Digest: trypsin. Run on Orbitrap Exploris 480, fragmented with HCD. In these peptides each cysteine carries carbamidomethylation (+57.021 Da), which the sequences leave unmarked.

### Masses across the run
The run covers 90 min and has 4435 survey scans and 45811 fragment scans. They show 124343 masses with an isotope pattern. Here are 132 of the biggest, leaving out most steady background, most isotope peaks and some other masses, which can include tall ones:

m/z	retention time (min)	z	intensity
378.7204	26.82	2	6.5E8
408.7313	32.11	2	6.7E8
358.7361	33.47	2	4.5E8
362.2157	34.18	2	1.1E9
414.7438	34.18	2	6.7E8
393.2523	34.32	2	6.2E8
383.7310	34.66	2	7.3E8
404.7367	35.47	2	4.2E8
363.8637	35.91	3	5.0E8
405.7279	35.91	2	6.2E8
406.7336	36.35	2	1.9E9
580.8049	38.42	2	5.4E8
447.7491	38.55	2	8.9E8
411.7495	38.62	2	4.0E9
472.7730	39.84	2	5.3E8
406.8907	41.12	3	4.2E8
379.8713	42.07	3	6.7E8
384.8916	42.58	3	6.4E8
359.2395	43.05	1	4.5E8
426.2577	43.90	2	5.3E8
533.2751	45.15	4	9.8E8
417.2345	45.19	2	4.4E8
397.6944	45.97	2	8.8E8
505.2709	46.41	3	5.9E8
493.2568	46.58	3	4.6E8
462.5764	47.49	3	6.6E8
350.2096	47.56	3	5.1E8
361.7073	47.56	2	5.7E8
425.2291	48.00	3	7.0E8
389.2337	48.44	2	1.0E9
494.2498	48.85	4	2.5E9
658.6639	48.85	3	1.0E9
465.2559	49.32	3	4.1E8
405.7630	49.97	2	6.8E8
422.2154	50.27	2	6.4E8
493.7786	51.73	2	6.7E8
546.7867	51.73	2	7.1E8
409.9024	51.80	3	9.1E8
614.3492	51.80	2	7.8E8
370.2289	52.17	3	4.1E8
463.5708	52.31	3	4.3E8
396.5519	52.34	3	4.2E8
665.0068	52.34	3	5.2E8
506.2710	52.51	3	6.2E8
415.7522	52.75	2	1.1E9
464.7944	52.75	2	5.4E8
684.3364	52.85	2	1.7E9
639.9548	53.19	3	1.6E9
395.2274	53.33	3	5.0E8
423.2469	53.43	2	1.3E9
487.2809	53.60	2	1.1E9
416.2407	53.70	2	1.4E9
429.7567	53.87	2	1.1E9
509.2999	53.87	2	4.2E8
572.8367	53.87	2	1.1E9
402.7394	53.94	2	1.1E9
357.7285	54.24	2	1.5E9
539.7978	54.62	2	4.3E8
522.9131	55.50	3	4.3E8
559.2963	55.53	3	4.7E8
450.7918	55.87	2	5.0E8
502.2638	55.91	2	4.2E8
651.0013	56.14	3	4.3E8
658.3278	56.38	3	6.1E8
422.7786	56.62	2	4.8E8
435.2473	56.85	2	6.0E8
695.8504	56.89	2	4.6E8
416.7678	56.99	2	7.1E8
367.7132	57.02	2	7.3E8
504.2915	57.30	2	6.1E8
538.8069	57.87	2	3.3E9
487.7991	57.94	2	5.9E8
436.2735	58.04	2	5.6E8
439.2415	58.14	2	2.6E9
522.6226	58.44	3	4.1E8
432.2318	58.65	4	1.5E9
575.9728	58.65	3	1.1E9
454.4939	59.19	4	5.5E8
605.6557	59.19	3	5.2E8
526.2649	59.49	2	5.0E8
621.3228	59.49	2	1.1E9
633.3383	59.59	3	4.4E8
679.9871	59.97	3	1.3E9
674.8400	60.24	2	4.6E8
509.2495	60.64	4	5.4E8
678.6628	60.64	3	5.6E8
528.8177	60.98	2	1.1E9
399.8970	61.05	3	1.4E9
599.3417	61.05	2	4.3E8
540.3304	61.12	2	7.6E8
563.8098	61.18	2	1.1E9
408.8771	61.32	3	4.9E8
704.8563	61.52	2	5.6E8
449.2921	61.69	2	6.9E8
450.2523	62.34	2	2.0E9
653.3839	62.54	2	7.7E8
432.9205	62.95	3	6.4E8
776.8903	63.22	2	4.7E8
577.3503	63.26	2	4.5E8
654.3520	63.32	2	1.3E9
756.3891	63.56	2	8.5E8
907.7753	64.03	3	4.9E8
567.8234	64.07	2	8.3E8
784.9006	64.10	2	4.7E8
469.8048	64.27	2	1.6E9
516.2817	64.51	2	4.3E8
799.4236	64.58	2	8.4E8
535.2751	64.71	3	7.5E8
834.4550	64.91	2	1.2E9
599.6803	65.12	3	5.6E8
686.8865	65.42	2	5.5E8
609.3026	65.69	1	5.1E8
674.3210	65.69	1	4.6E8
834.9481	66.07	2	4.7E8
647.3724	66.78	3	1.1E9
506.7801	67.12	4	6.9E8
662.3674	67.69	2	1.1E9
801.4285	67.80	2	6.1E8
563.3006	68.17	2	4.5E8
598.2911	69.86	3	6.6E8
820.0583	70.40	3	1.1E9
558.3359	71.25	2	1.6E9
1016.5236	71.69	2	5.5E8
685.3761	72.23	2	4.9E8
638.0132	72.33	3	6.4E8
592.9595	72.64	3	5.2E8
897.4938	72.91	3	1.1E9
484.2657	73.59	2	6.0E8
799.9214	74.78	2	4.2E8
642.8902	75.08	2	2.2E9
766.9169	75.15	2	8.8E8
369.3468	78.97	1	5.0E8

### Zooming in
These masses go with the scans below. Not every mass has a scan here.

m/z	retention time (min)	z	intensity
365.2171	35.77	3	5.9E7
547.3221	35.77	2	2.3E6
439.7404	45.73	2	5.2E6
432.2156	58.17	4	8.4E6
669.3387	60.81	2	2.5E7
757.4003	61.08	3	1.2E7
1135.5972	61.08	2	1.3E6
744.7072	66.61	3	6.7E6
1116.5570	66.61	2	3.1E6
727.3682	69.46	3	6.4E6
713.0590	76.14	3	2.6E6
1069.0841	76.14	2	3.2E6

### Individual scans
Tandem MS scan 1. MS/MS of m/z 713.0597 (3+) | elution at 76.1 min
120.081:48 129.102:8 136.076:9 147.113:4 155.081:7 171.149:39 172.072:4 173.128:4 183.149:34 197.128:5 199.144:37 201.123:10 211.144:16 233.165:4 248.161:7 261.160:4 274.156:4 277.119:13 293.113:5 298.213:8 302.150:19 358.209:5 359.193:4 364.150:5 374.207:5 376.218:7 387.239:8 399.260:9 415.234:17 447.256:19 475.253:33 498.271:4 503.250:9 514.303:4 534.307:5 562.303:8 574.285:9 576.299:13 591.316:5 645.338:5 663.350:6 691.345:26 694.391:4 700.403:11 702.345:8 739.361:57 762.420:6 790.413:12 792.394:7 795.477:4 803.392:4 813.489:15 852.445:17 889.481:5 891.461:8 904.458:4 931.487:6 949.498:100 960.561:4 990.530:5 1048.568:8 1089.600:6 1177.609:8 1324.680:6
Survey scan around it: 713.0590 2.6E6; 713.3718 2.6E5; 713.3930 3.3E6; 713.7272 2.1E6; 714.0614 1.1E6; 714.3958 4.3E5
Fragment annotation: {"y8": 949.498, "y6": 739.361, "imm. F": 120.081, "a2": 171.149, "b2": 199.144, "internal PI-CO": 183.149, "y8²⁺": 475.253, "internal PGFLFE": 691.345, "internal PGF": 302.150, "y4": 447.256, "y7": 852.445, "internal PGFL": 415.234, "internal PI": 211.144, "b8": 813.489, "internal FE": 277.119, "y5": 576.299, "b7": 700.403, "internal VT": 201.123, "internal PIYE": 503.250, "internal PIYEA": 574.285, "b4": 399.260, "imm. Y": 136.076, "internal PGFLF": 562.303, "internal PIYEAQ": 702.345, "b3": 298.213, "y9": 1048.568, "y10": 1177.609, "y1-H2O": 129.102, "y2": 248.161, "y3": 376.218, "internal PG": 155.081, "y8-H2O": 931.487, "y11": 1324.680, "b10": 1089.600, "internal YE": 293.113, "internal VP": 197.128, "internal PIY": 374.207, "y3-H2O": 358.209, "internal YEA": 364.150, "y1": 147.113, "internal VT-CO": 173.128, "b9": 960.561, "b8-H2O": 795.477, "y3-NH3": 359.193, "internal FL": 261.160, "internal FL-CO": 233.165}
Call: VVVTPGFLFEVPIYEAQTK - very strong, 99%

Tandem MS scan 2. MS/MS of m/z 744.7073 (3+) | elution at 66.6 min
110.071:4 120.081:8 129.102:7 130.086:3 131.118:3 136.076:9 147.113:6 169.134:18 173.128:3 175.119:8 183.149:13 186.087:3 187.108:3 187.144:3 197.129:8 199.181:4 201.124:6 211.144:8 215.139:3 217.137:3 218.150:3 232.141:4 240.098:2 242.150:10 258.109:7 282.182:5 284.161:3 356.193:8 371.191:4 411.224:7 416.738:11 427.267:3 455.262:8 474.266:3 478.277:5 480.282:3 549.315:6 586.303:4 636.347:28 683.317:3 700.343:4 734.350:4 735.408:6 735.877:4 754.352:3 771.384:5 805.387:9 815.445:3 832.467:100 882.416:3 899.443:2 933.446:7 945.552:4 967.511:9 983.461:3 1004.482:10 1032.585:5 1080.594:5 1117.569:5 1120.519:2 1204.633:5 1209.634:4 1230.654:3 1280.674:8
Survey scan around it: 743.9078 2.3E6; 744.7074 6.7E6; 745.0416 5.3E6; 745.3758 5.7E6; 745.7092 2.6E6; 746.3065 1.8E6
Fragment annotation: {"y8": 832.467, "y6": 636.347, "internal PV-CO": 169.134, "internal LP-CO": 183.149, "y8²⁺": 416.738, "b2": 242.150, "b4": 455.262, "internal LP": 211.144, "b3": 356.193, "internal PV": 197.129, "imm. F": 120.081, "y1": 175.119, "internal QE": 258.109, "y7": 735.408, "internal SL": 201.124, "y5": 549.315, "y4": 478.277, "y10": 1032.585, "y12": 1204.633, "b7": 771.384, "b5": 586.303, "y9": 945.552, "b6": 700.343, "y2": 232.141, "internal SL-CO": 173.128, "a4": 427.267, "internal NA": 186.087, "b6-NH3": 683.317, "internal PVS": 284.161, "b7-NH3": 754.352, "internal VS": 187.108, "y8-NH3": 815.445, "b8-NH3": 882.416, "b8": 899.443, "internal QE-H2O": 240.098}
Call: IQNVMNAQEGDSLPVSAFVGR - very strong, 99%

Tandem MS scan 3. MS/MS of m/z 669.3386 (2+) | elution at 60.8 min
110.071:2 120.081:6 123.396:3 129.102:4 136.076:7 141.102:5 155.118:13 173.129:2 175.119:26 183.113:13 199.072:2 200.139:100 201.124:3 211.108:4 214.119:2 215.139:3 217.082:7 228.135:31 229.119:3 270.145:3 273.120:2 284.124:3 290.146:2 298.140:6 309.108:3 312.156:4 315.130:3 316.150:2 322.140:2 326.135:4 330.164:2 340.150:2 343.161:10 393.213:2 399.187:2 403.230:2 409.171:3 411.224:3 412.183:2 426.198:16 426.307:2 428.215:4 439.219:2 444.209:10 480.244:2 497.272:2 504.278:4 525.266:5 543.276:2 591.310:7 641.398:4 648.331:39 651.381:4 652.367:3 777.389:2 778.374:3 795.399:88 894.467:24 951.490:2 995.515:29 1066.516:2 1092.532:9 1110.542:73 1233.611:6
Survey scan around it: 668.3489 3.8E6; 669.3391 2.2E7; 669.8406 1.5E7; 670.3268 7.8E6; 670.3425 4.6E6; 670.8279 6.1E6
Fragment annotation: {"a2": 200.139, "y7": 795.399, "y10": 1110.542, "y6": 648.331, "b2": 228.135, "y9": 995.515, "y1": 175.119, "y8": 894.467, "b4-H2O": 426.198, "internal TV-H2O": 183.113, "b4": 444.209, "b3": 343.161, "y10-H2O": 1092.532, "y5": 591.310, "internal DT": 217.082, "imm. F": 120.081, "internal DTV-H2O": 298.140, "b5-H2O": 525.266, "y4": 504.278, "b2-NH3": 211.108, "b3-NH3": 326.135, "internal IDT-H2O": 312.156, "internal TL": 215.139, "y7-NH3": 778.374, "internal TV": 201.124, "internal ID": 229.119, "y7-H2O": 777.389, "internal IDT": 330.164, "y3": 403.230, "internal TV-CO": 173.129, "internal DTV": 316.150, "y2": 290.146, "y2-NH3": 273.120, "y8-NH3²⁺": 439.219, "internal DT-H2O": 199.072, "b5": 543.276}
Call: NIDTVFGSTLDR - very strong, 99%

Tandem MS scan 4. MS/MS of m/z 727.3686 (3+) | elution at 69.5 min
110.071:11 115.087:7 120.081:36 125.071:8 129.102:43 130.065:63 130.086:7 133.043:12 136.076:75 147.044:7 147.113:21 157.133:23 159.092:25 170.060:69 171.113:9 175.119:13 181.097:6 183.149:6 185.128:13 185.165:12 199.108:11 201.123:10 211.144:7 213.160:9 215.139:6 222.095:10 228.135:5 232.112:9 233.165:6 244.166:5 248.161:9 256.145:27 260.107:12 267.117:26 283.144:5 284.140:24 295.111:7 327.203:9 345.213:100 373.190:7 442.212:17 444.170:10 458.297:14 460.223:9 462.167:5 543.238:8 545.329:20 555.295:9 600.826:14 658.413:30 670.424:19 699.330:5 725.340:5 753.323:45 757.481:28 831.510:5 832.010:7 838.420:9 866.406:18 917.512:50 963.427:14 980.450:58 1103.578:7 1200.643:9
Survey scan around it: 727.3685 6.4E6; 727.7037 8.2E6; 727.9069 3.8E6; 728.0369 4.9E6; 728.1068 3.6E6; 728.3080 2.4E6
Fragment annotation: {"y3": 345.213, "imm. Y": 136.076, "b8": 980.450, "y8": 917.512, "b6": 753.323, "y1-H2O": 129.102, "y6": 658.413, "y7": 757.481, "internal PW-CO": 256.145, "imm. W": 159.092, "internal PW": 284.140, "y1": 147.113, "y5": 545.329, "b7": 866.406, "y10²⁺": 600.826, "b8-NH3": 963.427, "y4": 458.297, "internal CV": 260.107, "imm. C(cam)": 133.043, "internal VI-CO": 185.165, "internal PT": 199.108, "internal IS": 201.123, "internal PWC": 444.170, "internal VI": 213.160, "y2": 248.161, "internal CVIS": 460.223, "internal CV-CO": 232.112, "internal PT-CO": 171.113, "y3-H2O": 327.203, "y10": 1200.643, "internal PWCV": 543.238, "internal CVI": 373.190, "internal IP": 211.144, "y1-NH3": 130.086, "internal IP-CO": 183.149, "internal PT-H2O": 181.097, "internal IN": 228.135, "internal TMND": 462.167}
Call: KYTMNDINPWCVISIPTK - very strong, 99%

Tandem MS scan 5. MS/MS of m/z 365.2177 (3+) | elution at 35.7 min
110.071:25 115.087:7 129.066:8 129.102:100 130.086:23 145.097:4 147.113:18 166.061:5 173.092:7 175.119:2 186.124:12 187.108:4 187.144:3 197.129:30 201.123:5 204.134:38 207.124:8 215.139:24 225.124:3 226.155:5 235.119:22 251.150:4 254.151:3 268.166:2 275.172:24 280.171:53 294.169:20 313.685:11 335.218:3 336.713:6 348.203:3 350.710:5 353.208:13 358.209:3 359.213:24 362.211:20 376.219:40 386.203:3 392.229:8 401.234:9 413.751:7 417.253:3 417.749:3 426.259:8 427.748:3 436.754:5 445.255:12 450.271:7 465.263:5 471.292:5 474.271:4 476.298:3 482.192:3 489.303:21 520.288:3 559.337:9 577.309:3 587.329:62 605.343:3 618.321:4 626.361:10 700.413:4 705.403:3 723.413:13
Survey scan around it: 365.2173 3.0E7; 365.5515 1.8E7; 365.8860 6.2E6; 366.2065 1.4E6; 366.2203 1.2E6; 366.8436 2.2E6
Fragment annotation: {"y1-H2O": 129.102, "b5-H2O": 587.329, "y4": 376.219, "y2": 204.134, "imm. H": 110.071, "parent-H2O³⁺": 359.213, "a2": 215.139, "y3": 275.172, "y1-NH3": 130.086, "internal PH": 235.119, "y5": 489.303, "y7²⁺": 362.211, "b5-H2O²⁺": 294.169, "y1": 147.113, "y7": 723.413, "y7-H2O²⁺": 353.208, "y2-H2O": 186.124, "y6²⁺": 313.685, "y6": 626.361, "b7-H2O²⁺": 401.234, "y8²⁺": 426.259, "internal PH-CO": 207.124, "internal AG": 129.066, "b4-H2O": 450.271, "internal TA": 173.092, "b8-H2O²⁺": 436.754, "b9-H2O²⁺": 465.263, "y5-H2O": 471.292, "internal KP": 226.155, "b6-H2O²⁺": 350.710, "b6-H2O": 700.413, "internal HL": 251.150, "internal TA-CO": 145.097, "b9²⁺": 474.271, "y2-NH3": 187.108, "y7-H2O": 705.403, "y8-NH3²⁺": 417.749, "internal PHLTA": 520.288, "internal IKPH": 476.298, "b2-H2O": 225.124, "internal PHL": 348.203, "y8-H2O²⁺": 417.253, "internal PHLTAG": 577.309, "b5": 605.343, "y4-H2O": 358.209}
Call: EIKPHLTAGK - very strong, 99%

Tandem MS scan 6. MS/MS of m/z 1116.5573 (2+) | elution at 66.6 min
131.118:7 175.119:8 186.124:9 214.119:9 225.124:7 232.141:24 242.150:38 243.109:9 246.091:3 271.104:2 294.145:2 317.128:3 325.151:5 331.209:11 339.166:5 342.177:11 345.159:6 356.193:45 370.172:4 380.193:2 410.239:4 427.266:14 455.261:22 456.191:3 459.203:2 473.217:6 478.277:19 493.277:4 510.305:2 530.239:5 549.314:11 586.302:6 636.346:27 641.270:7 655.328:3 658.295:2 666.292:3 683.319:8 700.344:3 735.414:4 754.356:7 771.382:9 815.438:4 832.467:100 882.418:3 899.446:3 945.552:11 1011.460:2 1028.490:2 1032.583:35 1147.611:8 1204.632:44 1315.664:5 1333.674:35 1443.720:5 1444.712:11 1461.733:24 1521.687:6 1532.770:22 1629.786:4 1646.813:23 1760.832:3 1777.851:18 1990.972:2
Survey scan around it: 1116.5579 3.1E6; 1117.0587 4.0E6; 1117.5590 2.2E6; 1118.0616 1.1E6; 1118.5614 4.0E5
The same neutral mass as scan 2, in a different charge state and at about the same time. Recurring here: scan 2's y4, y5, y6, y7, y8, y9, y10 and y12.
Fragment annotation: {"y8": 832.467, "b3": 356.193, "y12": 1204.632, "b2": 242.150, "y10": 1032.583, "y13": 1333.674, "y6": 636.346, "y2": 232.141, "y14": 1461.733, "y16": 1646.813, "y15": 1532.770, "b4": 455.261, "y4": 478.277, "y17": 1777.851, "a4": 427.266, "y14-NH3": 1444.712, "y3": 331.209, "y9": 945.552, "internal QNV": 342.177, "y5": 549.314, "internal QN": 243.109, "internal NV-CO": 186.124, "b7": 771.382, "internal NV": 214.119, "y1": 175.119, "y11": 1147.611, "b6-NH3": 683.319, "b2-NH3": 225.124, "b7-NH3": 754.356, "b5": 586.302, "internal QNVM": 473.217, "internal NVM": 345.159, "y14-H2O": 1443.720, "b3-NH3": 339.166, "y13-H2O": 1315.664, "y7": 735.414, "y8-NH3": 815.438, "y16-NH3": 1629.786, "internal MNA": 317.128, "b8-NH3": 882.418, "y17-NH3": 1760.832, "b6": 700.344, "b8": 899.446, "internal MN": 246.091, "b9-NH3": 1011.460, "b9": 1028.490, "y19": 1990.972, "internal NVMN": 459.203}
Call: IQNVMNAQEGDSLPVSAFVGR - very strong, 99%

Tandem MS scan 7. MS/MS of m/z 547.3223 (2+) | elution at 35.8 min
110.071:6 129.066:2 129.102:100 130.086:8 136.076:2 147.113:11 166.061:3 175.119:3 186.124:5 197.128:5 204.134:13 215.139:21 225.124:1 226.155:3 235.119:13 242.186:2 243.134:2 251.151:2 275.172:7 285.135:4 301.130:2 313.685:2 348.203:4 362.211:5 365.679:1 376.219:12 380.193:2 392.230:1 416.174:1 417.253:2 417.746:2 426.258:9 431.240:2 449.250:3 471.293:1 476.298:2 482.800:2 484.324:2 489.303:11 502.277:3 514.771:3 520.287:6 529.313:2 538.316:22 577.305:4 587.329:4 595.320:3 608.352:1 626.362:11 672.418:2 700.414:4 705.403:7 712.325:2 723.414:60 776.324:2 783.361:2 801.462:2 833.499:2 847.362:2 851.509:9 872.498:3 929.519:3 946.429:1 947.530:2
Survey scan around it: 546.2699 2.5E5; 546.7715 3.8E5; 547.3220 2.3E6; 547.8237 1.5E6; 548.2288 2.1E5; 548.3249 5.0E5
Same neutral mass as scan 5, at another charge and at about the same time. Recurring here: scan 5's y3, y4, y5, y6, y6²⁺, y7, y7²⁺ and y8²⁺.
Fragment annotation: {"y1-H2O": 129.102, "y7": 723.414, "parent-H2O²⁺": 538.316, "a2": 215.139, "y2": 204.134, "internal PH": 235.119, "y4": 376.219, "y1": 147.113, "y5": 489.303, "y6": 626.362, "y8²⁺": 426.258, "y8": 851.509, "y1-NH3": 130.086, "y7-H2O": 705.403, "y3": 275.172, "internal PHLTA": 520.287, "imm. H": 110.071, "y7²⁺": 362.211, "y2-H2O": 186.124, "b5-H2O": 587.329, "b6-H2O": 700.414, "internal PHLTAG": 577.305, "internal PHL": 348.203, "internal PHLT": 449.250, "internal KP": 226.155, "b8-H2O": 872.498, "b9-H2O": 929.519, "internal IK": 242.186, "b9": 947.530, "b7-H2O": 801.462, "internal AG": 129.066, "y6²⁺": 313.685, "b2": 243.134, "y8-H2O": 833.499, "internal HL": 251.151, "y8-NH3²⁺": 417.746, "y9²⁺": 482.800, "y8-H2O²⁺": 417.253, "internal IKPH": 476.298, "b2-H2O": 225.124, "y5-H2O": 471.293, "y6-H2O": 608.352}
Call: EIKPHLTAGK - very strong, 99%

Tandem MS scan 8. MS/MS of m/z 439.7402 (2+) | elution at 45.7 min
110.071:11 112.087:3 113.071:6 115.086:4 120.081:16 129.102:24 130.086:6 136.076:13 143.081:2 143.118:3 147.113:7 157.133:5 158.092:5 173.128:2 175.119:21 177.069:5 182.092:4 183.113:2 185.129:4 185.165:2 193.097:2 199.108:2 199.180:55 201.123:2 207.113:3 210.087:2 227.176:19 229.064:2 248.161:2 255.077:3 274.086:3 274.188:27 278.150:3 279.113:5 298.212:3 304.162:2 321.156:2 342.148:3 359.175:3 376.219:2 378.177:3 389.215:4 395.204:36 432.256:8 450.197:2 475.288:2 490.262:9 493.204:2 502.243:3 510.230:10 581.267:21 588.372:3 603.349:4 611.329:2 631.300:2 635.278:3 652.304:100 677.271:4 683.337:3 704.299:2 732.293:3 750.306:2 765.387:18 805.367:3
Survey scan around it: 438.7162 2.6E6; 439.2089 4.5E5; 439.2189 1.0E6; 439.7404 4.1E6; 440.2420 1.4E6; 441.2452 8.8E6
Fragment annotation: {"y6": 652.304, "a2": 199.180, "y3": 395.204, "y1": 175.119, "y5": 581.267, "b2": 227.176, "y7": 765.387, "imm. Y": 136.076, "y4": 510.230, "y1-NH3": 158.092, "internal LA-CO": 157.133, "internal AA-CO": 115.086, "internal LA": 185.129, "y6-NH3": 635.278, "b3": 298.212, "y3-NH3": 378.177, "imm. R-NH3": 112.087, "y4-NH3": 493.204, "y2-NH3": 321.156, "internal AA": 143.081}
Call: LLAADGYR - strong, 95%

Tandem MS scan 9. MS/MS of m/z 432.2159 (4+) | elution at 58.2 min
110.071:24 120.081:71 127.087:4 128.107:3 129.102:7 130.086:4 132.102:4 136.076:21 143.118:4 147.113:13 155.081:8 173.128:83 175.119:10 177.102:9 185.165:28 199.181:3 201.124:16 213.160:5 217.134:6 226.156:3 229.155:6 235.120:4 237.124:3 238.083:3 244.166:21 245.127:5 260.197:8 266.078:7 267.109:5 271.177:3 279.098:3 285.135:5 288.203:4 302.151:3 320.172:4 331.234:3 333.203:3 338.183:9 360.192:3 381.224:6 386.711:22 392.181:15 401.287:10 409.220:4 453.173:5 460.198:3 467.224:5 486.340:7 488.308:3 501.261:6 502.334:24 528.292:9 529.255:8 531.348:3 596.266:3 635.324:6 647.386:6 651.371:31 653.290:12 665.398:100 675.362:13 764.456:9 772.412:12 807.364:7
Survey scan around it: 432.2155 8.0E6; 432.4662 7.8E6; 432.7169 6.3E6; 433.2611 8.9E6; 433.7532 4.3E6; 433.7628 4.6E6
Fragment annotation: {"a2": 173.128, "imm. F": 120.081, "imm. H": 110.071, "y6²⁺": 386.711, "y2": 244.166, "b2": 201.124, "y5": 675.362, "y1": 147.113, "b6": 653.290, "y6": 772.412, "b3": 338.183, "y4": 528.292, "internal GP": 155.081, "internal PFFH": 529.255, "y1-H2O": 129.102, "b8": 807.364, "internal FP-CO": 217.134, "y3": 381.224, "internal FH": 285.135, "internal HE": 267.109, "b4": 467.224, "internal HEEG": 453.173, "internal FP": 245.127, "y1-NH3": 130.086, "internal GP-CO": 127.087, "b3-H2O": 320.172, "internal HP": 235.120, "b5": 596.266, "internal PGF": 302.151, "y2-H2O": 226.156}
Call: SIHEEGPGFPFFHPK - very strong, 99%

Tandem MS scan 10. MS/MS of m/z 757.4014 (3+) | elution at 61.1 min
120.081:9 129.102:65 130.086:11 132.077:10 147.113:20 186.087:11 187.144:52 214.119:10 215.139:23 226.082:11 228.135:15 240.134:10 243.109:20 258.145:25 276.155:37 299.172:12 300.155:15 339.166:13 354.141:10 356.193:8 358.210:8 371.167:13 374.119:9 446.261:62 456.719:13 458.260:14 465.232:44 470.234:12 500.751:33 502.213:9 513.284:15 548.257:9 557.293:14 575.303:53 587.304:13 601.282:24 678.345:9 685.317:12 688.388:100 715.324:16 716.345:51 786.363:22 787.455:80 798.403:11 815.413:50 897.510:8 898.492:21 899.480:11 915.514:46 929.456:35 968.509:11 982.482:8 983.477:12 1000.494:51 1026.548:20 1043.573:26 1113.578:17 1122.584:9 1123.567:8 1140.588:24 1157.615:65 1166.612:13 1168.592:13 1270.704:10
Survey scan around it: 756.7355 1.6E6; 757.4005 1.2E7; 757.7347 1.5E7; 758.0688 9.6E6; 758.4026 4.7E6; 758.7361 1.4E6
Fragment annotation: {"y6": 688.388, "y7": 787.455, "y1-H2O": 129.102, "y10": 1157.615, "y4": 446.261, "y5": 575.303, "a2": 187.144, "b6": 716.345, "b9": 1000.494, "b7": 815.413, "y8": 915.514, "b8²⁺": 465.232, "y2": 276.155, "b8": 929.456, "b9²⁺": 500.751, "y9": 1043.573, "y2-H2O": 258.145, "y10-NH3": 1140.588, "b2": 215.139, "y8-NH3": 898.492, "y9-NH3": 1026.548, "y1": 147.113, "internal NQ": 243.109, "b10": 1113.578, "internal LN": 228.135, "internal LEG": 300.155, "y9-H2O²⁺": 513.284, "b10²⁺": 557.293, "b4": 458.260, "b8-NH3²⁺": 456.719, "b5": 587.304, "internal NQQ": 371.167, "internal NAL": 299.172, "b9-NH3": 983.477, "internal NQQV": 470.234, "internal NA": 186.087, "y1-NH3": 130.086, "internal VN": 214.119, "y11": 1270.704, "b12²⁺": 678.345, "internal KDEE": 502.213, "internal DEE": 374.119, "internal LNQ": 356.193, "b9-H2O": 982.482, "y8-H2O": 897.510}
Call: TLKDEEVNALNQQVLEGIEK - very strong, 99%

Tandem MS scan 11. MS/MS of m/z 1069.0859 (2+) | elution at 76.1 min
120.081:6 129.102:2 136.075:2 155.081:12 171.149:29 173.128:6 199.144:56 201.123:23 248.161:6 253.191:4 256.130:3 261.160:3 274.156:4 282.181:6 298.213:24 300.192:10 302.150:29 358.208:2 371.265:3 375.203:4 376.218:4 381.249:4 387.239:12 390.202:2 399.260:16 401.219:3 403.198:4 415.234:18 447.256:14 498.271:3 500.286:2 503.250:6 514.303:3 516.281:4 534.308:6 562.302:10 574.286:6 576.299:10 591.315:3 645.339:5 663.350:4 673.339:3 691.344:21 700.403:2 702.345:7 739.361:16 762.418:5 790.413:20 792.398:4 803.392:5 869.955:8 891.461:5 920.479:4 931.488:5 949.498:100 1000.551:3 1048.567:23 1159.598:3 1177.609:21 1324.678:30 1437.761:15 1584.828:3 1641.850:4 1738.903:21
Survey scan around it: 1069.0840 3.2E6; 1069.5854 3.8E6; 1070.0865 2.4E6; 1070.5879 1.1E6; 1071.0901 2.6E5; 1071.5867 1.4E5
Same neutral mass as scan 1, in a different charge state and at about the same time. Recurring here: that scan's y3, y4, y5, y6, y8, y9, y10 and y11.
Fragment annotation: {"y8": 949.498, "b2": 199.144, "y11": 1324.678, "internal PGF": 302.150, "a2": 171.149, "b3": 298.213, "internal VT": 201.123, "y9": 1048.567, "internal PGFLFE": 691.344, "y15": 1738.903, "y10": 1177.609, "internal PGFL": 415.234, "y6": 739.361, "b4": 399.260, "y12": 1437.761, "y4": 447.256, "internal PG": 155.081, "internal PGFLF": 562.302, "internal VVT": 300.192, "y5": 576.299, "y15²⁺": 869.955, "internal PIYEAQ": 702.345, "internal PIYE": 503.250, "internal PIYEA": 574.286, "internal VT-CO": 173.128, "internal VVT-H2O": 282.181, "imm. F": 120.081, "y2": 248.161, "y8-H2O": 931.488, "b4-H2O": 381.249, "y3": 376.218, "internal TPGF": 403.198, "y14": 1641.850, "y16²⁺": 920.479, "internal TPG": 256.130, "internal FL": 261.160, "y13": 1584.828, "y10-H2O": 1159.598, "a4": 371.265, "internal LFE": 390.202, "y1-H2O": 129.102, "b7": 700.403, "y3-H2O": 358.208, "imm. Y": 136.075}
Call: VVVTPGFLFEVPIYEAQTK - very strong, 99%

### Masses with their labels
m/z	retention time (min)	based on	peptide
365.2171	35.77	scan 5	EIKPHLTAGK
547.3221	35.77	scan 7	EIKPHLTAGK
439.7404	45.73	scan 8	LLAADGYR
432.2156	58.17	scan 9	SIHEEGPGFPFFHPK
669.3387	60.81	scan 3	NIDTVFGSTLDR
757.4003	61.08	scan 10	TLKDEEVNALNQQVLEGIEK
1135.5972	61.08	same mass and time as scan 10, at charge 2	TLKDEEVNALNQQVLEGIEK
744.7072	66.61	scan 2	IQNVMNAQEGDSLPVSAFVGR
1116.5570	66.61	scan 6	IQNVMNAQEGDSLPVSAFVGR
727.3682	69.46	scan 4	KYTMNDINPWCVISIPTK
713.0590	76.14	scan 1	VVVTPGFLFEVPIYEAQTK
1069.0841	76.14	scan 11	VVVTPGFLFEVPIYEAQTK